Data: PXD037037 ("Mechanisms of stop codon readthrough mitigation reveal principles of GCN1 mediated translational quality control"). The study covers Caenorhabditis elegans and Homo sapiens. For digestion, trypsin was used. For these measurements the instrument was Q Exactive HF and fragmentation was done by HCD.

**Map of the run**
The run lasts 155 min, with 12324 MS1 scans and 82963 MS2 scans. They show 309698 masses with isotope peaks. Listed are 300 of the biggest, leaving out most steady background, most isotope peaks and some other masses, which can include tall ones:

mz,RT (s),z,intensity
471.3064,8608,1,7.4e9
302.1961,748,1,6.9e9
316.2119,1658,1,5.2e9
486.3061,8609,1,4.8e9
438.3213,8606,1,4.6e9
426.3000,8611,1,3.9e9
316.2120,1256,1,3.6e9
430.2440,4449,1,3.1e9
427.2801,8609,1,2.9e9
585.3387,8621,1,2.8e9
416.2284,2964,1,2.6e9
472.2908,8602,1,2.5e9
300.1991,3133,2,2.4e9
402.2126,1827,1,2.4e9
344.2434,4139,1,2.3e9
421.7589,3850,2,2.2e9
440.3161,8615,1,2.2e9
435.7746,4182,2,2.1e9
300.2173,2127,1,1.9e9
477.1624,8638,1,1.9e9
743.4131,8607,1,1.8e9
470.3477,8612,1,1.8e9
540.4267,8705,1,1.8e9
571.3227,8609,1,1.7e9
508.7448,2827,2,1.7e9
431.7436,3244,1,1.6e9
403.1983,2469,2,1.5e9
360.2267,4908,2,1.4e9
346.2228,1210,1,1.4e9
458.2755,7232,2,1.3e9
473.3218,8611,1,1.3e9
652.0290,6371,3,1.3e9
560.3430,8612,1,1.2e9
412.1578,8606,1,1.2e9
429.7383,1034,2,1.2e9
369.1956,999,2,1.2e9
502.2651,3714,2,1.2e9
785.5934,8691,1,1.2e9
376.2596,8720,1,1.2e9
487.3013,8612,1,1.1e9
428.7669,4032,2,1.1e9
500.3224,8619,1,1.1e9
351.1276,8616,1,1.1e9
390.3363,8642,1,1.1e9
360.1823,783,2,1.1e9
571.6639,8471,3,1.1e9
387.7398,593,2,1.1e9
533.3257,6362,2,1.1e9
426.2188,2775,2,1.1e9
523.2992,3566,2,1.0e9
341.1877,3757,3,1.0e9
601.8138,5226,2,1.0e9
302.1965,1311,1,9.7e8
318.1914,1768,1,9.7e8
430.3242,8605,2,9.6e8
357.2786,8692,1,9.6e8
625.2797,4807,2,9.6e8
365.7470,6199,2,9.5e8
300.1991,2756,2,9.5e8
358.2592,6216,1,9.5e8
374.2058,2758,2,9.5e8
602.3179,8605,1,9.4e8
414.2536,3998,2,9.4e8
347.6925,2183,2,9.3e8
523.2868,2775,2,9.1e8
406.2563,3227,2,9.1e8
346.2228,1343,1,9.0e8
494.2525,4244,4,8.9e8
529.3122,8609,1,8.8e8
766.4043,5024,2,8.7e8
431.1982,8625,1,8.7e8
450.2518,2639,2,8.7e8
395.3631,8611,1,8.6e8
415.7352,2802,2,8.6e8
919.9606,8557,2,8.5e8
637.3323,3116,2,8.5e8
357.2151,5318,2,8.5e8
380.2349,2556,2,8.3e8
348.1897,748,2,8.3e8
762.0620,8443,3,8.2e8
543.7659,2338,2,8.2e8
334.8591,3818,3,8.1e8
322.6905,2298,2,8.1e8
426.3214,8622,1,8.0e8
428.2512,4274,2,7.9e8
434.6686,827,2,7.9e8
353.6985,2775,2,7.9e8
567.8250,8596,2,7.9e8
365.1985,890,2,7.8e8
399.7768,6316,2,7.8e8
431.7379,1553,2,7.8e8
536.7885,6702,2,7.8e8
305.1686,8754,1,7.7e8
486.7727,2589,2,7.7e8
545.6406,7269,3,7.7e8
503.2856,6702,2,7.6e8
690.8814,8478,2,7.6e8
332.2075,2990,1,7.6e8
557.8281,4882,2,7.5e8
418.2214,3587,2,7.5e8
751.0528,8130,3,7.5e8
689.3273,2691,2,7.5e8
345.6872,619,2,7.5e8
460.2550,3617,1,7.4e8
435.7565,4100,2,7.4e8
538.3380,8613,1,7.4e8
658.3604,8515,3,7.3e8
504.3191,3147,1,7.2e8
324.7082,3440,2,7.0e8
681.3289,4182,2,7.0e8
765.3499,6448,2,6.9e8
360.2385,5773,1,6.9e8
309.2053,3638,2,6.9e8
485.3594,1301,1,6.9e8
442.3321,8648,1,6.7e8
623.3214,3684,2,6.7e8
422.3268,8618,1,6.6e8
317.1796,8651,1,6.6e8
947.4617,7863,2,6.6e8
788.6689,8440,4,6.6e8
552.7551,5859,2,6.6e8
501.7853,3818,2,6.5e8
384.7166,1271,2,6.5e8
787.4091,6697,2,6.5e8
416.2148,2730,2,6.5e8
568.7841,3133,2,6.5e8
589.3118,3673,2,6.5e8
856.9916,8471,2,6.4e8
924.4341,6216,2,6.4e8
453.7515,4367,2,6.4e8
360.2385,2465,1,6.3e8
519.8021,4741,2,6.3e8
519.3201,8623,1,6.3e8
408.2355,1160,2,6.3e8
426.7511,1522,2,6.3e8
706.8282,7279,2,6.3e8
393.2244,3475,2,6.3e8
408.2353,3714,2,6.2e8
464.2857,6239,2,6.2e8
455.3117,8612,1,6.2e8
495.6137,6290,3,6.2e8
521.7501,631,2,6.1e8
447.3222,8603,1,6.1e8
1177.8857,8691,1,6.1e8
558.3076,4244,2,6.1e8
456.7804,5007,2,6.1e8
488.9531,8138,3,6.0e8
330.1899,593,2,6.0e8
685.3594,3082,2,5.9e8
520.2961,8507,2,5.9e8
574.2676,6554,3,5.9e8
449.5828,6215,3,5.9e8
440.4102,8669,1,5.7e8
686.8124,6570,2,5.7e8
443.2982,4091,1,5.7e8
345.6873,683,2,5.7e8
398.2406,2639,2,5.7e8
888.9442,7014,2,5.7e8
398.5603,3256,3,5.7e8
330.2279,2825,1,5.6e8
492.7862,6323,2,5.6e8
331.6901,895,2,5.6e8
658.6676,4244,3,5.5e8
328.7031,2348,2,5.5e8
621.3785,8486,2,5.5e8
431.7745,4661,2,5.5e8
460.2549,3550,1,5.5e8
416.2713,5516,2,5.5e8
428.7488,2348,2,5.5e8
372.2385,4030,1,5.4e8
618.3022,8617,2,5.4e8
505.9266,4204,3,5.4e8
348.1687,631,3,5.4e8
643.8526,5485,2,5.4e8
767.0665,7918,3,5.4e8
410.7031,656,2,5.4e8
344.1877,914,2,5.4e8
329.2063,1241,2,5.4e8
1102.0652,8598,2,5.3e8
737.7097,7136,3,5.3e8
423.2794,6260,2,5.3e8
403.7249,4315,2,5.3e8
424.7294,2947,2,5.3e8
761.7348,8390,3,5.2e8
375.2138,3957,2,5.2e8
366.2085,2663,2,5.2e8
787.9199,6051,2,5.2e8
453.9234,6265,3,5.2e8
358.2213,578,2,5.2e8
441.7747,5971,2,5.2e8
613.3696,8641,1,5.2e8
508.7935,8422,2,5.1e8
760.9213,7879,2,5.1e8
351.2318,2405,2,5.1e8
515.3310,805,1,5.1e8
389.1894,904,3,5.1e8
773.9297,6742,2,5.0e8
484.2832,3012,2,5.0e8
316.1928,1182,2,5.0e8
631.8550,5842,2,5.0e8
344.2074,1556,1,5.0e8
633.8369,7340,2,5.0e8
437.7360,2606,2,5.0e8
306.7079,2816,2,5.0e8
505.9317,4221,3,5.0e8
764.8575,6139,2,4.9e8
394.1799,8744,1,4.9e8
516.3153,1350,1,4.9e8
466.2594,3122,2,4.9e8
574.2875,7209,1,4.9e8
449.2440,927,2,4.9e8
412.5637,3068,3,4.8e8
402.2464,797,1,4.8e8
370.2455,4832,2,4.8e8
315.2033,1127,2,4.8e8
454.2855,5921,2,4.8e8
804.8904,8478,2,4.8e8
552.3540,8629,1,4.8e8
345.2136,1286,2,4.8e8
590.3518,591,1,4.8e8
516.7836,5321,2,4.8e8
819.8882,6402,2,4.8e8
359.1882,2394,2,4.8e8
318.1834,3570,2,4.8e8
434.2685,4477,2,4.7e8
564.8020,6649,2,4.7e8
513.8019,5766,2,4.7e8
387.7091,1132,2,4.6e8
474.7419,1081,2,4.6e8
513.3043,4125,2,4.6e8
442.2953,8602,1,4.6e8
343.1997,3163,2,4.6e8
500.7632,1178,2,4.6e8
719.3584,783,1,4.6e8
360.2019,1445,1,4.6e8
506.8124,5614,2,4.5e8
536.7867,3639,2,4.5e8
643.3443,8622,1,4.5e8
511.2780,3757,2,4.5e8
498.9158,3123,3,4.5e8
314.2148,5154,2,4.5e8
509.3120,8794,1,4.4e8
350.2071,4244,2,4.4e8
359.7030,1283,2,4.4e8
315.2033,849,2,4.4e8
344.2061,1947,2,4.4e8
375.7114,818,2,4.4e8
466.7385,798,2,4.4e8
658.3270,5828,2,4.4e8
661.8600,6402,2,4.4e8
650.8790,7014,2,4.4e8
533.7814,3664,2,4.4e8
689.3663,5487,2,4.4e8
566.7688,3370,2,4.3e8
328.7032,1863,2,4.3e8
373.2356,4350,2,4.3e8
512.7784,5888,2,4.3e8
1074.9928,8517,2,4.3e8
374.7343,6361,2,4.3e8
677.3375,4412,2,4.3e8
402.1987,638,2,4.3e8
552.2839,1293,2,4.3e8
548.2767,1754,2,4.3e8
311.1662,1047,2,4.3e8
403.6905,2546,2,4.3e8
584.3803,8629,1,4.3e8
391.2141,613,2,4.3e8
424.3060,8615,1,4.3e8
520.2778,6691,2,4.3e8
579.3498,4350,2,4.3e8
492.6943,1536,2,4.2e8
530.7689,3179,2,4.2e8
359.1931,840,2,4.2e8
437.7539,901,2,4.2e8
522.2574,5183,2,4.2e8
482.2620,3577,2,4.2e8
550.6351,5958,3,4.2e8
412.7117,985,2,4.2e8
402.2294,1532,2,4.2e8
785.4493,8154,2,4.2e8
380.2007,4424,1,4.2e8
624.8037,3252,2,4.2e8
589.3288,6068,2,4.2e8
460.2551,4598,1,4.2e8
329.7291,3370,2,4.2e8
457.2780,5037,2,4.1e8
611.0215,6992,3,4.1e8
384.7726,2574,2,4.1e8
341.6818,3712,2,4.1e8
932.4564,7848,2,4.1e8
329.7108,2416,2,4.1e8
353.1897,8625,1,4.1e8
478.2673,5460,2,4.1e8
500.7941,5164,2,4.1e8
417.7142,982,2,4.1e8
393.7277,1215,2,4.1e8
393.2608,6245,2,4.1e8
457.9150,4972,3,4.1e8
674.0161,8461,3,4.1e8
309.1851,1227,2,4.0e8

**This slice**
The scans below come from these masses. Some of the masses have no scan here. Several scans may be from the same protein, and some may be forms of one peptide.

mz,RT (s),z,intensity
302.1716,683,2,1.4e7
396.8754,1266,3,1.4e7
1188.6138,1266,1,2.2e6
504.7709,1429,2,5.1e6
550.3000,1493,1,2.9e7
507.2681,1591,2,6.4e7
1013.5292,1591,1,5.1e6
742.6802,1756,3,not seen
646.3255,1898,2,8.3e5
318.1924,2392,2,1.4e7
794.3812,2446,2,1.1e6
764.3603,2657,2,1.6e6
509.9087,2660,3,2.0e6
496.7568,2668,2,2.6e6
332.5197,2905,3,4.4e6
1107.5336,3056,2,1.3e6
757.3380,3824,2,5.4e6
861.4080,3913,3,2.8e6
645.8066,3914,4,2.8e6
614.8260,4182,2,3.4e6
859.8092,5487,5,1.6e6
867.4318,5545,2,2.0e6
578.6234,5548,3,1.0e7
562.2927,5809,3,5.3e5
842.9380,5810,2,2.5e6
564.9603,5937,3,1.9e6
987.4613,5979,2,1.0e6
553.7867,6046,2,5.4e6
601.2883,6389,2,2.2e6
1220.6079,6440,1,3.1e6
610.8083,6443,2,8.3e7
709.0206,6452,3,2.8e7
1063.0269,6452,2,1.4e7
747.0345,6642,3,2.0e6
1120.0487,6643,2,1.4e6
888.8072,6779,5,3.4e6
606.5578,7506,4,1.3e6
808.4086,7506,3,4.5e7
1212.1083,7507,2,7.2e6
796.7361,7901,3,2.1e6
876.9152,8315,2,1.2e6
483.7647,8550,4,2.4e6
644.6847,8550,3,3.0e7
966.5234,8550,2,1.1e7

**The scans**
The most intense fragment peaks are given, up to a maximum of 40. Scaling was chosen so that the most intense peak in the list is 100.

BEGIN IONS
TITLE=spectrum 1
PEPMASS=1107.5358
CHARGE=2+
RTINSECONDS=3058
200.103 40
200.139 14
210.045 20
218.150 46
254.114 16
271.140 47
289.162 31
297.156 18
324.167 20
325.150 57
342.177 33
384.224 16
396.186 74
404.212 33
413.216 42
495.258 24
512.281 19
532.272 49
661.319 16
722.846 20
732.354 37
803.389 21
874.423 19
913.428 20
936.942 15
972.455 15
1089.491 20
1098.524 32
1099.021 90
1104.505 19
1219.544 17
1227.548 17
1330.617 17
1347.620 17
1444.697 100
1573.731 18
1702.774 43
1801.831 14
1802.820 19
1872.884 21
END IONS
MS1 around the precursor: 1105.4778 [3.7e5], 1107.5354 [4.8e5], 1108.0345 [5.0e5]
Peptide candidates:
* QAAAAVEEPKDETAAAEGAGEAK - almost certain, 99%
Fragment assignments:
m/z 218.150: y2
m/z 404.212: y4
m/z 532.272: y6
m/z 661.319: y7
m/z 732.354: y8
m/z 803.389: y9
m/z 874.423: y10
m/z 1104.505: y12
m/z 1219.544: y13
m/z 1347.620: y14
m/z 1444.697: y15
m/z 722.846: y15(2+)
m/z 1573.731: y16
m/z 1702.774: y17
m/z 1801.831: y18
m/z 1872.884: y19
m/z 936.942: y19(2+)
m/z 972.455: y20(2+)
m/z 200.103: b2
m/z 271.140: b3
m/z 342.177: b4
m/z 413.216: b5
m/z 512.281: b6
m/z 200.139: y2-H2O
m/z 1330.617: y14-NH3
m/z 254.114: b3-NH3
m/z 324.167: b4-H2O
m/z 325.150: b4-NH3
m/z 396.186: b5-NH3
m/z 495.258: b6-NH3
m/z 1098.524: precursor-H2O(2+)
m/z 1099.021: precursor-NH3(2+)
m/z 1802.820: y18 13C

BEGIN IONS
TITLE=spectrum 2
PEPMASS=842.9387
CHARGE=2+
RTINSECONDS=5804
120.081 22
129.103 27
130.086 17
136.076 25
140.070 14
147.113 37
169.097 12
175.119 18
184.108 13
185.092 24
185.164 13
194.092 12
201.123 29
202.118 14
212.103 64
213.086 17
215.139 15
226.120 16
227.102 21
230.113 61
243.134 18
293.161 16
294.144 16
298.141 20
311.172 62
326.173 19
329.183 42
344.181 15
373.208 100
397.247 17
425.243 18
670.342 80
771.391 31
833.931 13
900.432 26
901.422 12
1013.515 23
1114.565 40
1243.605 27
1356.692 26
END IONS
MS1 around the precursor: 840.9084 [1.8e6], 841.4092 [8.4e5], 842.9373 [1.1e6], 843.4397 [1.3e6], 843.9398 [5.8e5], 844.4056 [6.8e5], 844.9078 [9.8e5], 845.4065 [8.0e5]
Peptide candidates:
* QTVIETIETPAEPEK - almost certain, 99%
Fragment assignments:
m/z 147.113: y1
m/z 373.208: y3
m/z 670.342: y6
m/z 771.391: y7
m/z 900.432: y8
m/z 1013.515: y9
m/z 1114.565: y10
m/z 1243.605: y11
m/z 1356.692: y12
m/z 230.113: b2
m/z 329.183: b3
m/z 129.103: y1-H2O
m/z 130.086: y1-NH3
m/z 212.103: b2-H2O
m/z 213.086: b2-NH3
m/z 311.172: b3-H2O
m/z 425.243: b4-NH3
m/z 202.118: a2
m/z 833.931: precursor-H2O(2+)
m/z 169.097: int PA
m/z 201.123: int TV
m/z 215.139: int TI
m/z 227.102: int EP
m/z 243.134: int IE
m/z 298.141: int PAE
m/z 326.173: int IET-H2O
m/z 344.181: int IET

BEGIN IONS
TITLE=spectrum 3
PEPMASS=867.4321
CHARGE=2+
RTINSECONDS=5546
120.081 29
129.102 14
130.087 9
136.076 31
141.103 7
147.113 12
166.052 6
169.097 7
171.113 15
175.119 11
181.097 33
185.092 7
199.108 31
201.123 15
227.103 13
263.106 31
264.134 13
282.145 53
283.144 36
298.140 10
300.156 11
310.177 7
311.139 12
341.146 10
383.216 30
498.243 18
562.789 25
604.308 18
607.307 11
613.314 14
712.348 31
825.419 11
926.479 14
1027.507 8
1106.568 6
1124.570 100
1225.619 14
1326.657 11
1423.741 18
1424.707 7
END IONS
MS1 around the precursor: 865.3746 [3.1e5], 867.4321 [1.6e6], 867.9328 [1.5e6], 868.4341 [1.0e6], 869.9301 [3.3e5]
Peptide candidates:
* FYPTTPTTIVDDHAR - almost certain, 99%
Fragment assignments:
m/z 175.119: y1
m/z 383.216: y3
m/z 498.243: y4
m/z 825.419: y7
m/z 926.479: y8
m/z 1027.507: y9
m/z 1124.570: y10
m/z 562.789: y10(2+)
m/z 1225.619: y11
m/z 613.314: y11(2+)
m/z 1326.657: y12
m/z 311.139: b2
m/z 1106.568: y10-H2O
m/z 604.308: y11-H2O(2+)
m/z 283.144: a2
m/z 171.113: int PT-CO
m/z 181.097: int PT-H2O
m/z 199.108: int PT
m/z 282.145: int PTT-H2O
m/z 300.156: int PTT
m/z 120.081: immonium F
m/z 136.076: immonium Y

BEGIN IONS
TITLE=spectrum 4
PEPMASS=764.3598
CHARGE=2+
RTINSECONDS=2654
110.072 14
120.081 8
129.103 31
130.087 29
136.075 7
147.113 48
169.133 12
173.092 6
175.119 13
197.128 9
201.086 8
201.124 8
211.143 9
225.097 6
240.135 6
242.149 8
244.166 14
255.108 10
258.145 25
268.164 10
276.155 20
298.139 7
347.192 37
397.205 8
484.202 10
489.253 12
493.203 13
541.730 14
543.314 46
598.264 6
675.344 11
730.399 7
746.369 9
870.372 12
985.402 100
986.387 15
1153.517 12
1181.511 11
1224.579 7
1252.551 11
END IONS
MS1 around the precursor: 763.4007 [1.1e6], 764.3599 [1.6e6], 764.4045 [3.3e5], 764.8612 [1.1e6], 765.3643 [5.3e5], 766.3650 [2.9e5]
Peptide candidates:
* DRYYGTNDPVAEK - almost certain, 99%
Fragment assignments:
m/z 147.113: y1
m/z 276.155: y2
m/z 347.192: y3
m/z 543.314: y5
m/z 598.264: b4
m/z 870.372: b7
m/z 985.402: b8
m/z 493.203: b8(2+)
m/z 541.730: b9(2+)
m/z 1181.511: b10
m/z 1252.551: b11
m/z 129.103: y1-H2O
m/z 130.087: y1-NH3
m/z 258.145: y2-H2O
m/z 255.108: b2-NH3
m/z 484.202: b8-H2O(2+)
m/z 169.133: int PV-CO
m/z 173.092: int AE-CO
m/z 197.128: int PV
m/z 201.086: int AE
m/z 268.164: int PVA
m/z 397.205: int PVAE
m/z 136.075: immonium Y

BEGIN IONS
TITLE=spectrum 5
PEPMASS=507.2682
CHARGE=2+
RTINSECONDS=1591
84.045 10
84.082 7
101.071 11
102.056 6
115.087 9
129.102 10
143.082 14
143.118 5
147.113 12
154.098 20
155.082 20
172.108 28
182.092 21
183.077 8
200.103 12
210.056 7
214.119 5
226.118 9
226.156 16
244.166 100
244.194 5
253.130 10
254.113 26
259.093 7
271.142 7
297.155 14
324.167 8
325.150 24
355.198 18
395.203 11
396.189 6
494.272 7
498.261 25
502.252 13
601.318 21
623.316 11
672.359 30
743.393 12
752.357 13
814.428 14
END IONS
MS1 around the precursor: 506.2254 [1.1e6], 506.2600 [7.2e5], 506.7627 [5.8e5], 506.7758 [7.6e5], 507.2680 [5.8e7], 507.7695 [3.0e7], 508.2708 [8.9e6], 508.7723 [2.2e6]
Against scan 1, this peptide measures about 1200.54 Da lighter. Recurring here: scan 1's b2 and b3. Shifted by that mass: that scan's y15 to 244.166 (y2 here), y19 to 672.359 (y6 here).
Peptide candidates:
* QAAAAVEEPK - almost certain, 99%
Fragment assignments:
m/z 147.113: y1
m/z 244.166: y2
m/z 502.252: y4
m/z 601.318: y5
m/z 672.359: y6
m/z 743.393: y7
m/z 814.428: y8
m/z 200.103: b2
m/z 271.142: b3
m/z 129.102: y1-H2O
m/z 226.156: y2-H2O
m/z 355.198: y3-H2O
m/z 182.092: b2-H2O
m/z 183.077: b2-NH3
m/z 253.130: b3-H2O
m/z 254.113: b3-NH3
m/z 324.167: b4-H2O
m/z 325.150: b4-NH3
m/z 395.203: b5-H2O
m/z 396.189: b5-NH3
m/z 494.272: b6-H2O
m/z 623.316: b7-H2O
m/z 752.357: b8-H2O
m/z 101.071: a1
m/z 172.108: a2
m/z 498.261: precursor-H2O(2+)
m/z 115.087: int AA-CO
m/z 143.082: int AA
m/z 214.119: int AAA
m/z 259.093: int EE
m/z 84.045: immonium E-H2O
m/z 84.082: immonium K-NH3
m/z 102.056: immonium E

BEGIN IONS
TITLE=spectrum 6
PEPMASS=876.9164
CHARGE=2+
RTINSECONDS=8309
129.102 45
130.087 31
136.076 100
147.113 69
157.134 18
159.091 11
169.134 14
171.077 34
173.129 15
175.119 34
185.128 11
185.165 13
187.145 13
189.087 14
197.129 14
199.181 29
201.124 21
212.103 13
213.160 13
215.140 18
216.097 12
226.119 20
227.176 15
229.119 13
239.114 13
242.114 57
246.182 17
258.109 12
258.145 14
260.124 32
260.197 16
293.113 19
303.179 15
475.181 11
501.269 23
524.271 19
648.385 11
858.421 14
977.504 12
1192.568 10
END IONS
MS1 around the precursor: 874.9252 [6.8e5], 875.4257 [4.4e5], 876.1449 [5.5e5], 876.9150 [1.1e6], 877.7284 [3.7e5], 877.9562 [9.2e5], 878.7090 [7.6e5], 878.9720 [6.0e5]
Peptide candidates:
* TSAITSM(+15.99)MNYLYDVK - about even, 50%
* TSAITSMM(+15.99)NYLYDVK - about even, 40%
Same sequence; the site is what is uncertain.
Fragment assignments (best match):
m/z 147.113: y1
m/z 246.182: y2
m/z 524.271: y4
m/z 189.087: b2
m/z 260.124: b3
m/z 129.102: y1-H2O
m/z 130.087: y1-NH3
m/z 171.077: b2-H2O
m/z 242.114: b3-H2O
m/z 157.134: int AI-CO
m/z 185.128: int AI
m/z 187.145: int IT-CO
m/z 197.129: int IT-H2O
m/z 215.140: int IT
m/z 136.076: immonium Y

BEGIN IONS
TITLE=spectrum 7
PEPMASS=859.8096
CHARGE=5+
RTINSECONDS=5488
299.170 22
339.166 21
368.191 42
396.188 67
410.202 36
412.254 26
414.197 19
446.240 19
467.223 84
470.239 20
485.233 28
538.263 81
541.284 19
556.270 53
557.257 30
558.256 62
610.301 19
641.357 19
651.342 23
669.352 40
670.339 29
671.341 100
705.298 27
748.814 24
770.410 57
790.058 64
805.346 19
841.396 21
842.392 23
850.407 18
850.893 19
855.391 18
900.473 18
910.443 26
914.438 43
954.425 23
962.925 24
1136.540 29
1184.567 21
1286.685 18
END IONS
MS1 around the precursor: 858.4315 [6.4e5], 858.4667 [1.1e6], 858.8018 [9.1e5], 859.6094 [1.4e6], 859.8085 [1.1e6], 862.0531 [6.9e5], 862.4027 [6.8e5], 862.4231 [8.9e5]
Peptide candidates:
* HLDEALYGEDHESIVSEPPFQAPSHVSSSHVTSHVSSHR picked at isotope +3 - about even, 60%
Fragment assignments:
m/z 910.443: y8
m/z 914.438: y17(2+)
m/z 1184.567: y22(2+)
m/z 790.058: y22(3+)
m/z 842.392: b7
m/z 705.298: b12(2+)
m/z 748.814: b13(2+)
m/z 805.346: b14(2+)
m/z 962.925: b17(2+)
m/z 467.223: int HESI
m/z 470.239: int PPFQ

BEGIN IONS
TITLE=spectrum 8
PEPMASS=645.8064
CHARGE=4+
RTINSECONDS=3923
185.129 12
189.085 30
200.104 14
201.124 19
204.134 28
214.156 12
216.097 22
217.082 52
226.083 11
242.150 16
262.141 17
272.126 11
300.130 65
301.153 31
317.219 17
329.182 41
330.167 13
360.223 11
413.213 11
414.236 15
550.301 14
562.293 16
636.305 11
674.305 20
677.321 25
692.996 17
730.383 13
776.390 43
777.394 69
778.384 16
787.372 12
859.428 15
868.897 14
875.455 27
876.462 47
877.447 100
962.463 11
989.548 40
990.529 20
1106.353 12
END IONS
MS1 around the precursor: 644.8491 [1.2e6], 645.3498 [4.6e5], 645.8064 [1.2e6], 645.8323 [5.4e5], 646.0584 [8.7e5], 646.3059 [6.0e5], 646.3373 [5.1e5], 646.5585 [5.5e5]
Peptide candidates:
* SELSSPGSVYSSHTQASFHTGGTQK - highly likely, 90%
Fragment assignments:
m/z 962.463: y9
m/z 787.372: y15(2+)
m/z 868.897: y16(2+)
m/z 692.996: y20(3+)
m/z 217.082: b2
m/z 330.167: b3
m/z 189.085: a2
Another precursor seems to contribute: TAQLVVDTSAAGR, 2+, precursor 644.85. Ions: b3 301.153, b4 414.236, y6 562.293, y7 677.321, y8 776.390, y9 875.455

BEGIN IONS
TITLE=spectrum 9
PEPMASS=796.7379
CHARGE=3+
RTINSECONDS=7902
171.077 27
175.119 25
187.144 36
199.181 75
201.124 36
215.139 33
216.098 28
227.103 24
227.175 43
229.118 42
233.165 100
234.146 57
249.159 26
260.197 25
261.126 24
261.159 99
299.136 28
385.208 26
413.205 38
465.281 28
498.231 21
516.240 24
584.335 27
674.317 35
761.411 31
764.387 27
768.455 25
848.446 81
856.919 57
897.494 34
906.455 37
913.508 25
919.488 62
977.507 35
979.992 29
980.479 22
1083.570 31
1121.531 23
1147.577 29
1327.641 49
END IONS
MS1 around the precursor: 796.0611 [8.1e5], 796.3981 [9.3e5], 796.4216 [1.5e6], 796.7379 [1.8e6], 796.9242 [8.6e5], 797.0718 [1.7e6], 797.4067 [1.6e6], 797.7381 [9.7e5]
Peptide candidates:
* QSTLFVANSIDEWEAIRGHSK - almost certain, 99%
Fragment assignments:
m/z 234.146: y2
m/z 584.335: y5
m/z 768.455: y7
m/z 897.494: y8
m/z 1083.570: y9
m/z 1327.641: y11
m/z 764.387: y13(2+)
m/z 856.919: y15(2+)
m/z 906.455: y16(2+)
m/z 979.992: y17(2+)
m/z 216.098: b2
m/z 1121.531: b20(2+)
m/z 299.136: b3-H2O
m/z 413.205: b4-NH3

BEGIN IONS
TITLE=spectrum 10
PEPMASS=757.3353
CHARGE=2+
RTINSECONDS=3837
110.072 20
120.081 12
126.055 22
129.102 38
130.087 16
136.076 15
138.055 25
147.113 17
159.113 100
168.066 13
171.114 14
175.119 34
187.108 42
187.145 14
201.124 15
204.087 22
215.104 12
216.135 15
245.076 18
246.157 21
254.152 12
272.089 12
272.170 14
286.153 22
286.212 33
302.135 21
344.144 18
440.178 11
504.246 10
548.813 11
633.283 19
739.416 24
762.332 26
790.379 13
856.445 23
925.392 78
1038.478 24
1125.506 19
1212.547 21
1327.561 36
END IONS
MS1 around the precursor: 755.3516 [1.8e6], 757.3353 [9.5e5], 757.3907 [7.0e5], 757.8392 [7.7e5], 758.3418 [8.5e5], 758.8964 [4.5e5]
Peptide candidates:
* SVDSSIYEEEEAR - almost certain, 99%
Fragment assignments:
m/z 175.119: y1
m/z 246.157: y2
m/z 504.246: y4
m/z 633.283: y5
m/z 762.332: y6
m/z 925.392: y7
m/z 1038.478: y8
m/z 1125.506: y9
m/z 1212.547: y10
m/z 1327.561: y11
m/z 187.108: b2
m/z 302.135: b3
m/z 159.113: a2
m/z 201.124: int SI
m/z 215.104: int VD
m/z 136.076: immonium Y

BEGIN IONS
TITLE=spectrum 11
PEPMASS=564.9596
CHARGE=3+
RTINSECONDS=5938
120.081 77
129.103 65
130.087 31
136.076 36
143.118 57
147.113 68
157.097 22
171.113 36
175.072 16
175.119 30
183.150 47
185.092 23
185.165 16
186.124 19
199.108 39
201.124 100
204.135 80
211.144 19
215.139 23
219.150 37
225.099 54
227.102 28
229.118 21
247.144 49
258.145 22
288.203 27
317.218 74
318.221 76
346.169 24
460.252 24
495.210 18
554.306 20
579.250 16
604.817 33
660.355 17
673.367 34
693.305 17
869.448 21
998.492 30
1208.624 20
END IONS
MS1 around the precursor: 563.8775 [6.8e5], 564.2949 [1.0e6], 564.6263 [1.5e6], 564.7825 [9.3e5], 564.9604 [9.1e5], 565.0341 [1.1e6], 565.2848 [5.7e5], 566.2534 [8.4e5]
Peptide candidates:
* GLSPEPIESEVHEIR picked at isotope +1 - almost certain, 99%
Fragment assignments:
m/z 175.119: y1
m/z 288.203: y2
m/z 554.306: y4
m/z 869.448: y7
m/z 998.492: y8
m/z 1208.624: y10
m/z 604.817: y10(2+)
m/z 171.113: b2
m/z 258.145: b3
m/z 143.118: a2

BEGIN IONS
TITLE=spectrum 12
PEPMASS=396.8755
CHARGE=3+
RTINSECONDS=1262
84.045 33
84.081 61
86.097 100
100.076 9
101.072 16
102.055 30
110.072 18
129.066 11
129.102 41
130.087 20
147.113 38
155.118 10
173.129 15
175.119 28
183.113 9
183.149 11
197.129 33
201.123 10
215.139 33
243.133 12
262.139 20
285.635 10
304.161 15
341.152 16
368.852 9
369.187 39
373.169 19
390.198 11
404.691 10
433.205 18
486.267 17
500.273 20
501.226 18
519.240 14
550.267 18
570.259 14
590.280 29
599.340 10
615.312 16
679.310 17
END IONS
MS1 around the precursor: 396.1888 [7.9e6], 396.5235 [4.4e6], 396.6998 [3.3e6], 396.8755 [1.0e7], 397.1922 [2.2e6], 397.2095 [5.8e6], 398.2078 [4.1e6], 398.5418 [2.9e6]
Peptide candidates:
* KIEEVAEQDK - almost certain, 99%
Fragment assignments:
m/z 147.113: y1
m/z 262.139: y2
m/z 390.198: y3
m/z 519.240: y4
m/z 590.280: y5
m/z 500.273: b4
m/z 599.340: b5
m/z 129.102: y1-H2O
m/z 130.087: y1-NH3
m/z 373.169: y3-NH3
m/z 501.226: y4-H2O
m/z 84.045: immonium E-H2O
m/z 84.081: immonium K-NH3
m/z 86.097: immonium L/I
m/z 101.072: immonium Q
m/z 102.055: immonium E

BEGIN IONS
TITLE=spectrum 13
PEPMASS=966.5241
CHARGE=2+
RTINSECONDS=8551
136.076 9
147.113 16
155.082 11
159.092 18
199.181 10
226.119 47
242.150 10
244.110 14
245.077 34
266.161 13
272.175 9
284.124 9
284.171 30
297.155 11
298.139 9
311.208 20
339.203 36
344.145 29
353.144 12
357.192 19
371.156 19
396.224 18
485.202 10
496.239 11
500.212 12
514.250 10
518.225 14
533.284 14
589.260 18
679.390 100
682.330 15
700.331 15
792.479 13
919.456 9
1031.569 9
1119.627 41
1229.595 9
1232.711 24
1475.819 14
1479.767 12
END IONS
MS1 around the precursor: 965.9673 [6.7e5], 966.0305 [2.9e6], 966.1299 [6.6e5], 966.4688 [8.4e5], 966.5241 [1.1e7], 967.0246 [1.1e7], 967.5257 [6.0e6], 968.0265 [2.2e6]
Peptide candidates:
* EDVLGWIAQQIPQAVHK - almost certain, 99%
Fragment assignments:
m/z 147.113: y1
m/z 284.171: y2
m/z 679.390: y6
m/z 792.479: y7
m/z 1119.627: y10
m/z 1232.711: y11
m/z 1475.819: y13
m/z 245.077: b2
m/z 344.145: b3
m/z 514.250: b5
m/z 700.331: b6
m/z 266.161: y2-H2O
m/z 1031.569: y9-NH3
m/z 496.239: b5-H2O
m/z 226.119: int PQ
m/z 242.150: int QI
m/z 244.110: int GW
m/z 297.155: int PQA
m/z 339.203: int QIP
m/z 357.192: int LGW
m/z 396.224: int PQAV
m/z 533.284: int PQAVH
m/z 159.092: immonium W

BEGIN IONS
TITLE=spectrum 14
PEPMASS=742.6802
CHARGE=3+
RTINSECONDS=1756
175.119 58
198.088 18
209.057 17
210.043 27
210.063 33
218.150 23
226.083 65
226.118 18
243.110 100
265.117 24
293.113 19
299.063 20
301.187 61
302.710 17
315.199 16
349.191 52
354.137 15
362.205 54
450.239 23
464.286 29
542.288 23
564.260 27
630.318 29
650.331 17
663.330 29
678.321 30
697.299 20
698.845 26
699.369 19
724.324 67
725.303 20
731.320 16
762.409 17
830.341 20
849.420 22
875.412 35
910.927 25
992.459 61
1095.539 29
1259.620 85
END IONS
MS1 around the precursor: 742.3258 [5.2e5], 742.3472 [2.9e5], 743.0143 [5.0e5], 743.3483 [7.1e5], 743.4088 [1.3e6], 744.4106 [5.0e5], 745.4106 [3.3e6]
Peptide candidates:
* NQYASEHHPQNASVVSN(+0.98)GSAK - almost certain, 98%
Fragment assignments:
m/z 218.150: y2
m/z 362.205: y4
m/z 564.260: y6
m/z 663.330: y7
m/z 762.409: y8
m/z 849.420: y9
m/z 1259.620: y13
m/z 630.318: y13(2+)
m/z 698.845: y14(2+)
m/z 910.927: y18(2+)
m/z 992.459: y19(2+)
m/z 243.110: b2
m/z 830.341: b7
m/z 875.412: b16(2+)
m/z 226.083: b2-NH3
m/z 226.118: int PQ

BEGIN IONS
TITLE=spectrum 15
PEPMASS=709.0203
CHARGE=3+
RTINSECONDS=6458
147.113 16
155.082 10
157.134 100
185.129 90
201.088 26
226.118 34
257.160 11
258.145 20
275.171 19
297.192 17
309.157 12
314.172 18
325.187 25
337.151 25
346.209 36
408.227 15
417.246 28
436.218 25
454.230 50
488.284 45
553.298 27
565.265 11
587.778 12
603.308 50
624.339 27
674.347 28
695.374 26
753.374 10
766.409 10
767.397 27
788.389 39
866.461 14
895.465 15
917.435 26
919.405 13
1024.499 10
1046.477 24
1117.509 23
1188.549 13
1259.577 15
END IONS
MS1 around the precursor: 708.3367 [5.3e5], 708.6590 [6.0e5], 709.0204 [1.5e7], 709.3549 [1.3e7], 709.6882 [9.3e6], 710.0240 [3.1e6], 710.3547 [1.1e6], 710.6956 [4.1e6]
Peptide candidates:
* ALEPGAVEVAAAEENADAAAQK - almost certain, 99%
Fragment assignments:
m/z 147.113: y1
m/z 275.171: y2
m/z 346.209: y3
m/z 417.246: y4
m/z 488.284: y5
m/z 603.308: y6
m/z 674.347: y7
m/z 788.389: y8
m/z 917.435: y9
m/z 1046.477: y10
m/z 1117.509: y11
m/z 1188.549: y12
m/z 1259.577: y13
m/z 185.129: b2
m/z 314.172: b3
m/z 767.397: b8
m/z 866.461: b9
m/z 257.160: y2-H2O
m/z 258.145: y2-NH3
m/z 157.134: a2
m/z 155.082: int PG
m/z 201.088: int AE
m/z 226.118: int PGA
m/z 325.187: int PGAV
m/z 454.230: int PGAVE
m/z 553.298: int PGAVEV

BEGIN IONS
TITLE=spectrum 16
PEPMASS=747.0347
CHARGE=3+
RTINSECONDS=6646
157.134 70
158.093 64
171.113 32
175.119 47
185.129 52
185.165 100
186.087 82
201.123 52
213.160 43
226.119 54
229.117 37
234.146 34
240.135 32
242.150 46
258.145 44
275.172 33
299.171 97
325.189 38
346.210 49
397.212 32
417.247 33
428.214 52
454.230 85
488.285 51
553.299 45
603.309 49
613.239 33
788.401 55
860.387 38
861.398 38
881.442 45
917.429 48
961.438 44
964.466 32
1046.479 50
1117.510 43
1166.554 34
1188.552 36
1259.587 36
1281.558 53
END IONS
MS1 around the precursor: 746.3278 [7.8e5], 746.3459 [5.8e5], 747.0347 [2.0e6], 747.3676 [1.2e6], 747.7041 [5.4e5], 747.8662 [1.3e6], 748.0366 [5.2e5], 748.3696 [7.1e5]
Compared with scan 15, this peptide measures about 114.04 Da heavier. Recurring here: scan 15's y5, y6, y8, y9, y10, y11, y12 and y13. Shifted by that mass: that scan's b2 to 299.171 (b3 here), b3 to 428.214 (b4 here), b8 to 881.442 (b9 here).
Peptide candidates:
* NALEPGAVEVAAAEENADAAAQK - almost certain, 99%
Fragment assignments:
m/z 275.172: y2
m/z 346.210: y3
m/z 417.247: y4
m/z 488.285: y5
m/z 603.309: y6
m/z 788.401: y8
m/z 917.429: y9
m/z 1046.479: y10
m/z 1117.510: y11
m/z 1188.552: y12
m/z 1259.587: y13
m/z 186.087: b2
m/z 299.171: b3
m/z 428.214: b4
m/z 881.442: b9
m/z 258.145: y2-NH3
m/z 158.093: a2
m/z 157.134: int AL-CO
m/z 171.113: int AV
m/z 185.129: int AL
m/z 201.123: int VE-CO
m/z 226.119: int PGA
m/z 229.117: int VE
m/z 242.150: int VAA
m/z 325.189: int PGAV
m/z 397.212: int LEPG
m/z 454.230: int PGAVE
m/z 553.299: int PGAVEV

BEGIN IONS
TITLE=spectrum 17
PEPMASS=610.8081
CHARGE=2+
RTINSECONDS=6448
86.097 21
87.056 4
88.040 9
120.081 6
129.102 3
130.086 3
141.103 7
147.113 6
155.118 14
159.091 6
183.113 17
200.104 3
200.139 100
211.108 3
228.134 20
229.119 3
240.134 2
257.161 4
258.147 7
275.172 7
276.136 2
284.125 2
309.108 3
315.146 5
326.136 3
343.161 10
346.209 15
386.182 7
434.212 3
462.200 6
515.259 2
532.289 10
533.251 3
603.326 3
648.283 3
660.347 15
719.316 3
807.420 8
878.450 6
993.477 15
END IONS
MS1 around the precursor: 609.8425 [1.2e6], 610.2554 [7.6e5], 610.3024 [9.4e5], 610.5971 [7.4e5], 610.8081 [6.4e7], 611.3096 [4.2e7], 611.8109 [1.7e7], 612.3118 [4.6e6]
Peptide candidates:
* NIDAFGAWAQK - almost certain, 99%
Fragment assignments:
m/z 147.113: y1
m/z 275.172: y2
m/z 346.209: y3
m/z 532.289: y4
m/z 603.326: y5
m/z 660.347: y6
m/z 807.420: y7
m/z 878.450: y8
m/z 993.477: y9
m/z 228.134: b2
m/z 343.161: b3
m/z 129.102: y1-H2O
m/z 130.086: y1-NH3
m/z 257.161: y2-H2O
m/z 258.147: y2-NH3
m/z 515.259: y4-NH3
m/z 211.108: b2-NH3
m/z 326.136: b3-NH3
m/z 87.056: a1
m/z 200.139: a2
m/z 200.104: int AQ
m/z 229.119: int ID
m/z 276.136: int AFG
m/z 315.146: int GAW
m/z 386.182: int WAQ
m/z 86.097: immonium L/I
m/z 88.040: immonium D
m/z 120.081: immonium F
m/z 159.091: immonium W

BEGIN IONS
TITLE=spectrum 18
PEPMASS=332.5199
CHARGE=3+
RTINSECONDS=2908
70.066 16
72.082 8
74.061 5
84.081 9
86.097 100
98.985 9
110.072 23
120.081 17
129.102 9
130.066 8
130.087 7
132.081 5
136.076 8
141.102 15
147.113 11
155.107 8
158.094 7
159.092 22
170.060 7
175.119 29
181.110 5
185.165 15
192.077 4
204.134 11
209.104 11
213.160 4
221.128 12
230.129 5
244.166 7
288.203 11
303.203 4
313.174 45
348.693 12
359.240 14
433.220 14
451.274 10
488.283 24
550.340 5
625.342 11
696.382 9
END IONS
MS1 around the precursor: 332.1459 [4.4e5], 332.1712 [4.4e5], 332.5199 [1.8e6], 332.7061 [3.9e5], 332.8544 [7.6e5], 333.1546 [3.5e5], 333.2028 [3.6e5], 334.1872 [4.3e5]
Peptide candidates: unassigned

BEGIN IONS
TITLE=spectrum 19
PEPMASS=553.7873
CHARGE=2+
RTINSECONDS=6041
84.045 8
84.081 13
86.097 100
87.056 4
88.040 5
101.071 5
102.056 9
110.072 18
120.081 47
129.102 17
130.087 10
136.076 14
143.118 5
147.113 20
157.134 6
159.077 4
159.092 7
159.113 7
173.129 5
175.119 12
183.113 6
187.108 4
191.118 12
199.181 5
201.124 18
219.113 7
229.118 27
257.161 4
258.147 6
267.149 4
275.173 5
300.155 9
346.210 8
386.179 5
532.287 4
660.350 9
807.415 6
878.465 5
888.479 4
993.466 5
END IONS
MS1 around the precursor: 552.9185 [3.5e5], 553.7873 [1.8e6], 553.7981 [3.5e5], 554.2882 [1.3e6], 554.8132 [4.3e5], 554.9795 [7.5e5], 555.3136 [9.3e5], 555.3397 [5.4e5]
Compared with scan 17, the neutral mass is about 114.04 Da lighter. Shared peaks include scan 17's y1, y2, y3, y4, y6, y7, y8 and y9. Moved by the same mass: scan 17's b3 to 229.118 (b2 here).
Peptide candidates:
* IDAFGAWAQK - almost certain, 99%
Fragment assignments:
m/z 147.113: y1
m/z 275.173: y2
m/z 346.210: y3
m/z 532.287: y4
m/z 660.350: y6
m/z 807.415: y7
m/z 878.465: y8
m/z 993.466: y9
m/z 229.118: b2
m/z 300.155: b3
m/z 129.102: y1-H2O
m/z 130.087: y1-NH3
m/z 257.161: y2-H2O
m/z 258.147: y2-NH3
m/z 201.124: a2
m/z 191.118: int AF-CO
m/z 219.113: int AF
m/z 386.179: int WAQ
m/z 84.045: immonium Q-NH3
m/z 84.081: immonium K-NH3
m/z 86.097: immonium L/I
m/z 88.040: immonium D
m/z 101.071: immonium Q
m/z 120.081: immonium F
m/z 159.092: immonium W

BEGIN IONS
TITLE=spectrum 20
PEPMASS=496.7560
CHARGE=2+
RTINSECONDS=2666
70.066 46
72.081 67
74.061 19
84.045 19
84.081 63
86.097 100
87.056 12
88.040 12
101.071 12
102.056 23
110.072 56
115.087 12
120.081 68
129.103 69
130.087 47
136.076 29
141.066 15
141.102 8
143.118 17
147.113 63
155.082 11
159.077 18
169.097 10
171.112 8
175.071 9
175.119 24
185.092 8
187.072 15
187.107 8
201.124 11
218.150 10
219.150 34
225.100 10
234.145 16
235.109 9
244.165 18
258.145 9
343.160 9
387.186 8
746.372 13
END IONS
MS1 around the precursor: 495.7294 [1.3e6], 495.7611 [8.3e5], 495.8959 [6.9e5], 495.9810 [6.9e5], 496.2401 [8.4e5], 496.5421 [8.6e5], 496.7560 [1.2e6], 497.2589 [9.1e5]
Peptide candidates:
* VFNDIQEK - highly likely, 90%
Fragment assignments:
m/z 147.113: y1
m/z 746.372: y6
m/z 129.103: y1-H2O
m/z 130.087: y1-NH3
m/z 258.145: y2-H2O
m/z 387.186: y3-NH3
m/z 219.150: a2
m/z 343.160: int NDI
m/z 72.081: immonium V
m/z 84.045: immonium E-H2O
m/z 84.081: immonium K-NH3
m/z 86.097: immonium L/I
m/z 87.056: immonium N
m/z 88.040: immonium D
m/z 101.071: immonium Q
m/z 102.056: immonium E
m/z 120.081: immonium F

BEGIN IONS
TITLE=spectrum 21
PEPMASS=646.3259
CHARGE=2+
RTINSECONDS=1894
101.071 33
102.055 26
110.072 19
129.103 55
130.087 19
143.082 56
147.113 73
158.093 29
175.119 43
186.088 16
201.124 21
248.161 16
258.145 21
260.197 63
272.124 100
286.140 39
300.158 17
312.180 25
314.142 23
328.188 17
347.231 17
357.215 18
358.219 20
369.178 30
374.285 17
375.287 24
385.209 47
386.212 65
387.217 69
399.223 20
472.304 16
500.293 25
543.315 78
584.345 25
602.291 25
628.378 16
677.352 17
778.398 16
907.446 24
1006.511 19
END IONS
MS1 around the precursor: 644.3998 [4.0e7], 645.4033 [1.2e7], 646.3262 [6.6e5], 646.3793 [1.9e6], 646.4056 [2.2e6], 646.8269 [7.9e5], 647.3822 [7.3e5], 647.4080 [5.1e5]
Peptide candidates:
* DGIVETHVEHR - almost certain, 99%
Fragment assignments:
m/z 175.119: y1
m/z 312.180: y2
m/z 677.352: y5
m/z 778.398: y6
m/z 907.446: y7
m/z 1006.511: y8
m/z 286.140: b3
m/z 385.209: b4
m/z 158.093: y1-NH3
m/z 258.145: a3
m/z 357.215: a4
m/z 399.223: int GIVE
m/z 102.055: immonium E
m/z 110.072: immonium H

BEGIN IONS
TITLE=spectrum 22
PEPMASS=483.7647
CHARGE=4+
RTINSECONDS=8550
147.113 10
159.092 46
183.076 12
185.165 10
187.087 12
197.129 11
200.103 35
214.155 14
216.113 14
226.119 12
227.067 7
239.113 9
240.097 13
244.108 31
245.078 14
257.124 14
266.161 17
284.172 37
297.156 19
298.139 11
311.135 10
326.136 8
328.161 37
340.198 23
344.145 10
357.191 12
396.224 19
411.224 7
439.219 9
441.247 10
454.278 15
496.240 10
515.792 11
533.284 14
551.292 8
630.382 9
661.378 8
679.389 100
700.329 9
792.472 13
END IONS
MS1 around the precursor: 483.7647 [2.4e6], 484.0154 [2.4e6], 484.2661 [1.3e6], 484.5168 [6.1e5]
The same neutral mass as scan 13, in a different charge state and at about the same time. Shared peaks include that scan's b2, b3, b6, y1, y2, y6 and y7.
Peptide candidates:
* EDVLGWIAQQIPQAVHK - almost certain, 99%
Fragment assignments:
m/z 147.113: y1
m/z 284.172: y2
m/z 454.278: y4
m/z 679.389: y6
m/z 340.198: y6(2+)
m/z 792.472: y7
m/z 245.078: b2
m/z 344.145: b3
m/z 700.329: b6
m/z 266.161: y2-H2O
m/z 227.067: b2-H2O
m/z 326.136: b3-H2O
m/z 439.219: b4-H2O
m/z 496.240: b5-H2O
m/z 200.103: int AQ
m/z 216.113: int GW-CO
m/z 226.119: int PQ
m/z 244.108: int GW
m/z 257.124: int QQ
m/z 297.156: int PQA
m/z 328.161: int AQQ
m/z 357.191: int LGW
m/z 396.224: int PQAV
m/z 441.247: int IAQQ
m/z 533.284: int PQAVH
m/z 159.092: immonium W

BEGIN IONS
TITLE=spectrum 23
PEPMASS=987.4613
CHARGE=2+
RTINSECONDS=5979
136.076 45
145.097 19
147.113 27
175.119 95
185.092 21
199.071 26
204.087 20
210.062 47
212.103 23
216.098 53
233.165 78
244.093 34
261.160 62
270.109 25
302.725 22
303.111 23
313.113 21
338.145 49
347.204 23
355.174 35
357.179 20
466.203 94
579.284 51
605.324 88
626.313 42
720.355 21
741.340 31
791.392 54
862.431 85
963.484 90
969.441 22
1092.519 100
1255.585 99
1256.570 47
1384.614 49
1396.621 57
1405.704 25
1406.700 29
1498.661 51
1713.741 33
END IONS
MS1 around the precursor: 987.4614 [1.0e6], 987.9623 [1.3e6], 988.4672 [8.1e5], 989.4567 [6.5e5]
Peptide candidates:
* IFSQNEYETAADSTLER - almost certain, 99%
Fragment assignments:
m/z 175.119: y1
m/z 605.324: y5
m/z 720.355: y6
m/z 791.392: y7
m/z 862.431: y8
m/z 963.484: y9
m/z 1092.519: y10
m/z 1255.585: y11
m/z 1384.614: y12
m/z 1498.661: y13
m/z 1713.741: y15
m/z 261.160: b2
m/z 233.165: a2
m/z 216.098: int SQ
m/z 244.093: int NE
m/z 136.076: immonium Y

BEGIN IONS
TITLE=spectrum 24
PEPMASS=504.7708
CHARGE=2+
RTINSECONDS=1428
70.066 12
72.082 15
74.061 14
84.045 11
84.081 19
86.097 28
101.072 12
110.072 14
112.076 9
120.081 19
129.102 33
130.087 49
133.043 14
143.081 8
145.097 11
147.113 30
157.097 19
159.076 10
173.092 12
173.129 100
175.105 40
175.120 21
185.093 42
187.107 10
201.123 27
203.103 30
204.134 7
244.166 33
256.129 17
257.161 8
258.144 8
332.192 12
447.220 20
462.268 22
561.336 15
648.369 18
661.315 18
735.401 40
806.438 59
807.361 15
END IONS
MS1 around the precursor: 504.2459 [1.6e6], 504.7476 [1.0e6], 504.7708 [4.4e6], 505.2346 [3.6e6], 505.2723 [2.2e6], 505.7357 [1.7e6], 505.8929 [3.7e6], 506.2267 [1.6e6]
Peptide candidates:
* TTASSVSTVR - almost certain, 99%
Fragment assignments:
m/z 175.120: y1
m/z 462.268: y4
m/z 561.336: y5
m/z 648.369: y6
m/z 735.401: y7
m/z 806.438: y8
m/z 203.103: b2
m/z 257.161: y2-NH3
m/z 185.093: b2-H2O
m/z 256.129: b3-H2O
m/z 74.061: a1
m/z 72.082: immonium V

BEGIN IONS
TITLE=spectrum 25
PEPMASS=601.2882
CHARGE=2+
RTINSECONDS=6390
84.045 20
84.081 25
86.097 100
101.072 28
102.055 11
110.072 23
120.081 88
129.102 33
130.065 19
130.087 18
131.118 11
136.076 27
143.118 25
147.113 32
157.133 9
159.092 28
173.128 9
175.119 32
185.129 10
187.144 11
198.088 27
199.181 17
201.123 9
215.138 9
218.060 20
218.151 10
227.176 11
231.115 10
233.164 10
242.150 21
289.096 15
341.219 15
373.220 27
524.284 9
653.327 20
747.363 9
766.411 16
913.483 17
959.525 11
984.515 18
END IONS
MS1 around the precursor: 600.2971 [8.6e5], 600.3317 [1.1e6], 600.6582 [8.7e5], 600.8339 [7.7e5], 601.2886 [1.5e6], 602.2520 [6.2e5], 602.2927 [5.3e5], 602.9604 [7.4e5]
Peptide candidates:
* GC(+57.02)AFIEFTTR - almost certain, 99%
Fragment assignments:
m/z 175.119: y1
m/z 524.284: y4
m/z 653.327: y5
m/z 766.411: y6
m/z 913.483: y7
m/z 984.515: y8
m/z 218.060: b2
m/z 289.096: b3
m/z 84.045: immonium E-H2O
m/z 86.097: immonium L/I
m/z 102.055: immonium E
m/z 120.081: immonium F

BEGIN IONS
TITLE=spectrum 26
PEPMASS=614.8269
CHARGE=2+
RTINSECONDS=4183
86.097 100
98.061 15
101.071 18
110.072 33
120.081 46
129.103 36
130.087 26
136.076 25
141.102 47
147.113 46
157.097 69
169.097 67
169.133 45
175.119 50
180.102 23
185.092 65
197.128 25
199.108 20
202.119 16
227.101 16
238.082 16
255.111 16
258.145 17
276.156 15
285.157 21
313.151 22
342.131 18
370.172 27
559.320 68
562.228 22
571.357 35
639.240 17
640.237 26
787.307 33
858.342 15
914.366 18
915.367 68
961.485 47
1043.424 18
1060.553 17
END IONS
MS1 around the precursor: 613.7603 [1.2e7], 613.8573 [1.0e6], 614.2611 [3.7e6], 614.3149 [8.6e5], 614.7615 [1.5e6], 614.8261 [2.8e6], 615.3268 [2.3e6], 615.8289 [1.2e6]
Peptide candidates:
* APVTNEDLLEK - highly likely, 85%
Fragment assignments:
m/z 147.113: y1
m/z 276.156: y2
m/z 961.485: y8
m/z 1060.553: y9
m/z 169.097: b2
m/z 129.103: y1-H2O
m/z 130.087: y1-NH3
m/z 258.145: y2-H2O
m/z 141.102: a2
m/z 86.097: immonium L/I

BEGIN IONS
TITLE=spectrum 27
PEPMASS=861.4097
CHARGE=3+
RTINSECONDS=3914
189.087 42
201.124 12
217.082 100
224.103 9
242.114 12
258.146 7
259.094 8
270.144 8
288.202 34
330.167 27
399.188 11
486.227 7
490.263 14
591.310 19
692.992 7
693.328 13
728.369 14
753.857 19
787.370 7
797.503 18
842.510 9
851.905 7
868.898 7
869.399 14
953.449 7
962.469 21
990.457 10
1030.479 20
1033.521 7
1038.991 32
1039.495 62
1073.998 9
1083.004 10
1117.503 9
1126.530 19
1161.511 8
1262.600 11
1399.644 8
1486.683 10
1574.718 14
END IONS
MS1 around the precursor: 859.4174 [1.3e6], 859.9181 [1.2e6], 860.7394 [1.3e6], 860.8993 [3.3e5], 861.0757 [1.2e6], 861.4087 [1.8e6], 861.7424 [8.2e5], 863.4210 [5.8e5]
Peptide candidates:
* SELSSPGSVYSSHTQASFHTGGTQK picked at isotope +2 - almost certain, 99%
Fragment assignments:
m/z 490.263: y5
m/z 591.310: y6
m/z 728.369: y7
m/z 962.469: y9
m/z 1033.521: y10
m/z 1262.600: y12
m/z 1486.683: y14
m/z 787.370: y15(2+)
m/z 868.898: y16(2+)
m/z 990.457: y19(2+)
m/z 1038.991: y20(2+)
m/z 217.082: b2
m/z 330.167: b3
m/z 258.146: y2-NH3
m/z 953.449: y18-NH3(2+)
m/z 1030.479: y20-NH3(2+)
m/z 1073.998: y21-NH3(2+)
m/z 1117.503: y22-NH3(2+)
m/z 399.188: b4-H2O
m/z 486.227: b5-H2O
m/z 189.087: a2
m/z 201.124: int LS
m/z 224.103: int SPG-H2O
m/z 242.114: int SPG
m/z 869.399: y16(2+) 13C
m/z 1039.495: y20(2+) 13C

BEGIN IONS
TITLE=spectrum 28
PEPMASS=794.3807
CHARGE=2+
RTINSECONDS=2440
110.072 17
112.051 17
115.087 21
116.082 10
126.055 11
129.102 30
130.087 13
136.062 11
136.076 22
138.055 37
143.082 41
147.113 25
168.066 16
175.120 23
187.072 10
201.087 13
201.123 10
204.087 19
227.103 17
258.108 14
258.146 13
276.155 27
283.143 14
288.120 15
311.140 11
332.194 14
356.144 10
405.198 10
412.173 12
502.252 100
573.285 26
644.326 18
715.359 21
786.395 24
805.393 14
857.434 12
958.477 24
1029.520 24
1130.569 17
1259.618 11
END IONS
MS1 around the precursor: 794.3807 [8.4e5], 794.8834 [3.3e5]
Peptide candidates:
* AAEGETATAAAAAPEEK - almost certain, 99%
Fragment assignments:
m/z 147.113: y1
m/z 276.155: y2
m/z 405.198: y3
m/z 502.252: y4
m/z 573.285: y5
m/z 644.326: y6
m/z 715.359: y7
m/z 786.395: y8
m/z 857.434: y9
m/z 958.477: y10
m/z 1029.520: y11
m/z 1130.569: y12
m/z 1259.618: y13
m/z 143.082: b2
m/z 129.102: y1-H2O
m/z 130.087: y1-NH3
m/z 258.146: y2-H2O
m/z 311.140: b4-H2O
m/z 115.087: a2
m/z 187.072: int EG
m/z 201.087: int AE
m/z 227.103: int PE
m/z 258.108: int AEG
m/z 288.120: int GET
m/z 356.144: int PEE

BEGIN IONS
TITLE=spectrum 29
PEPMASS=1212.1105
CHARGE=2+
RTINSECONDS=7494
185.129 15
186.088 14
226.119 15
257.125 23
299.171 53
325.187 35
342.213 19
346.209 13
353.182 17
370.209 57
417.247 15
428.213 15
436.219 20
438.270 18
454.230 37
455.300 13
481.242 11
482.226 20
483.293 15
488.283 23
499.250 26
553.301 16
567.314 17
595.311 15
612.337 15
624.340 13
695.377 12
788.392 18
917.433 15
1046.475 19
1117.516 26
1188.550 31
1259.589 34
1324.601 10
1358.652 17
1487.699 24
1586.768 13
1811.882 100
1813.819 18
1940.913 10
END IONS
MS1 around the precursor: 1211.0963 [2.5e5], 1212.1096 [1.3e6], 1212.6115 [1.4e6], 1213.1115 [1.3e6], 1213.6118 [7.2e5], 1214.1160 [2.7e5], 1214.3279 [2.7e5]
Against scan 16, this peptide measures about 184.12 Da heavier. Recurring here: scan 16's y4, y5, y8, y9, y10, y11, y12 and y13. Shifted by that mass: scan 16's b2 to 370.209 (b4 here), b3 to 483.293 (b5 here), b4 to 612.337 (b6 here).
Peptide candidates:
* LANALEPGAVEVAAAEENADAAAQK - almost certain, 99%
Fragment assignments:
m/z 346.209: y3
m/z 417.247: y4
m/z 488.283: y5
m/z 788.392: y8
m/z 917.433: y9
m/z 1046.475: y10
m/z 1117.516: y11
m/z 1188.550: y12
m/z 1259.589: y13
m/z 1358.652: y14
m/z 1487.699: y15
m/z 1586.768: y16
m/z 1811.882: y19
m/z 1940.913: y20
m/z 185.129: b2
m/z 299.171: b3
m/z 370.209: b4
m/z 483.293: b5
m/z 612.337: b6
m/z 353.182: b4-NH3
m/z 595.311: b6-NH3
m/z 342.213: a4
m/z 455.300: a5
m/z 186.088: int AN
m/z 226.119: int PGA
m/z 257.125: int ANA
m/z 325.187: int PGAV
m/z 428.213: int NALE
m/z 454.230: int PGAVE
m/z 553.301: int PGAVEV

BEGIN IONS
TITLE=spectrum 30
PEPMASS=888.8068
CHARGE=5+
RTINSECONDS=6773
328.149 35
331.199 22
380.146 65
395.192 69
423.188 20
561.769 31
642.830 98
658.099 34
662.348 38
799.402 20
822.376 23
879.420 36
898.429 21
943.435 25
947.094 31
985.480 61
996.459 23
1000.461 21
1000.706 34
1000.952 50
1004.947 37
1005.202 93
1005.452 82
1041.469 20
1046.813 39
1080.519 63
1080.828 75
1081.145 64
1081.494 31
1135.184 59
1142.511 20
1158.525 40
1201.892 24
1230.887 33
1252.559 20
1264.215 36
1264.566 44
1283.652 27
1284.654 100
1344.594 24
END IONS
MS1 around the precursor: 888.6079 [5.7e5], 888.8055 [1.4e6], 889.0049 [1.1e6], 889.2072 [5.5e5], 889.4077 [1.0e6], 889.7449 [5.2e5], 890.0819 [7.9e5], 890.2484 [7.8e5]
Peptide candidates:
* TTGYPETSEAYTGELDTTDRIHDLEGTSFEHGEHPAYSPK picked at isotope +1 - highly likely, 90%
Fragment assignments:
m/z 331.199: y3
m/z 662.348: y6
m/z 799.402: y7
m/z 985.480: y9
m/z 561.769: y10(2+)
m/z 822.376: y15(2+)
m/z 943.435: y17(2+)
m/z 1000.952: y18(2+)
m/z 947.094: y25(3+)
m/z 1046.813: y28(3+)
m/z 1158.525: y31(3+)
m/z 423.188: b4
m/z 1252.559: y22-H2O(2+)
m/z 1142.511: b21-H2O(2+)
m/z 395.192: a4
m/z 328.149: int PET

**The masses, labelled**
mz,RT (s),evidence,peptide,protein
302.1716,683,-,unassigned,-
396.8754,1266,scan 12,KIEEVAEQDK,chdp-1
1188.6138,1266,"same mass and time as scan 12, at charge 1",KIEEVAEQDK,chdp-1
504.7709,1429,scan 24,TTASSVSTVR,C18B2.5
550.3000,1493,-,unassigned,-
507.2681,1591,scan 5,QAAAAVEEPK,chdp-1
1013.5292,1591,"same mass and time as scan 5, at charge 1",QAAAAVEEPK,chdp-1
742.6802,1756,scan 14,NQYASEHHPQNASVVSN(+0.98)GSAK,C18B2.5
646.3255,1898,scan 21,DGIVETHVEHR,frm-1
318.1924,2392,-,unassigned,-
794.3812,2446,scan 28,AAEGETATAAAAAPEEK,chdp-1
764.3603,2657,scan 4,DRYYGTNDPVAEK,rbm-22
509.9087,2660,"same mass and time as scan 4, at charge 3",DRYYGTNDPVAEK,rbm-22
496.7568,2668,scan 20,VFNDIQEK,acp-1
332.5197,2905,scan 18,unassigned,-
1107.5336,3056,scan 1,QAAAAVEEPKDETAAAEGAGEAK,chdp-1
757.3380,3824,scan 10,SVDSSIYEEEEAR,C18B2.5
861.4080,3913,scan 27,SELSSPGSVYSSHTQASFHTGGTQK picked at isotope +2,C18B2.5
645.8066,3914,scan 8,SELSSPGSVYSSHTQASFHTGGTQK,C18B2.5
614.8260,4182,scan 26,APVTNEDLLEK,chdp-1
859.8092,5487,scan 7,HLDEALYGEDHESIVSEPPFQAPSHVSSSHVTSHVSSHR picked at isotope +3 (uncertain),"C18B2.5, if the peptide is right"
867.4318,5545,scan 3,FYPTTPTTIVDDHAR,frm-1
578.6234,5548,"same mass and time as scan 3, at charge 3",FYPTTPTTIVDDHAR,frm-1
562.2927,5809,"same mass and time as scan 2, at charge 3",QTVIETIETPAEPEK,frm-1
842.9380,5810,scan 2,QTVIETIETPAEPEK,frm-1
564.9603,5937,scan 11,GLSPEPIESEVHEIR picked at isotope +1,frm-1
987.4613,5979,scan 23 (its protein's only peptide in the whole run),IFSQNEYETAADSTLER,frh-1 (rests on one peptide)
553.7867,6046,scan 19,IDAFGAWAQK,chdp-1
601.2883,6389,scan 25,GC(+57.02)AFIEFTTR,rbm-22
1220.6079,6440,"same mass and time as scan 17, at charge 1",NIDAFGAWAQK,chdp-1
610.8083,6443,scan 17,NIDAFGAWAQK,chdp-1
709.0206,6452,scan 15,ALEPGAVEVAAAEENADAAAQK,chdp-1
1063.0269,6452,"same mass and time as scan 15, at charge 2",ALEPGAVEVAAAEENADAAAQK,chdp-1
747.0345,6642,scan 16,NALEPGAVEVAAAEENADAAAQK,chdp-1
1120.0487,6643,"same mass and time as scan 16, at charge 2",NALEPGAVEVAAAEENADAAAQK,chdp-1
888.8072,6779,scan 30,TTGYPETSEAYTGELDTTDRIHDLEGTSFEHGEHPAYSPK picked at isotope +1,frm-1
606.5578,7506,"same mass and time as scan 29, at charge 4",LANALEPGAVEVAAAEENADAAAQK,chdp-1
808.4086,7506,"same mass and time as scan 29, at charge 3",LANALEPGAVEVAAAEENADAAAQK,chdp-1
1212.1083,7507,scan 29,LANALEPGAVEVAAAEENADAAAQK,chdp-1
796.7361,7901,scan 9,QSTLFVANSIDEWEAIRGHSK,clec-88
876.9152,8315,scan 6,TSAITSM(+15.99)MNYLYDVK (site uncertain),C18B2.5
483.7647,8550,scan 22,EDVLGWIAQQIPQAVHK,chdp-1
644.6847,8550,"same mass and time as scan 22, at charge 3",EDVLGWIAQQIPQAVHK,chdp-1
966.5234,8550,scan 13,EDVLGWIAQQIPQAVHK,chdp-1

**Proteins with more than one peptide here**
- Scans 1, 5, 12, 13, 15, 16, 17, 19, 22, 26, 28 and 29: 11 peptides of Calponin homology domain-containing protein (chdp-1, P91027). These scans cover residues 7-16, 52-68, 106-122, 170-194, 200-210, 217-227 and 285-307 of its 338 residues.
- Scans 2, 3, 11, 21 and 30: 5 peptides of Moesin/ezrin/radixin homolog 1 (frm-1, G5EEG8). These scans cover residues 104-118, 1670-1684, 1833-1872, 3575-3589 and 4596-4606 of its 4648 residues.
- Scans 4 and 25: 2 peptides of Pre-mRNA-splicing factor RBM22 (rbm-22, Q22412). These scans cover residues 203-215 and 275-284 of its 408 residues.
- Scans 6, 8, 10, 14, 24 and 27: 5 peptides of G domain-containing protein (C18B2.5, H2KYV3). These scans cover residues 39-48, 162-182, 292-316, 399-411 and 480-494 of its 699 residues. Scan 7 may belong here too.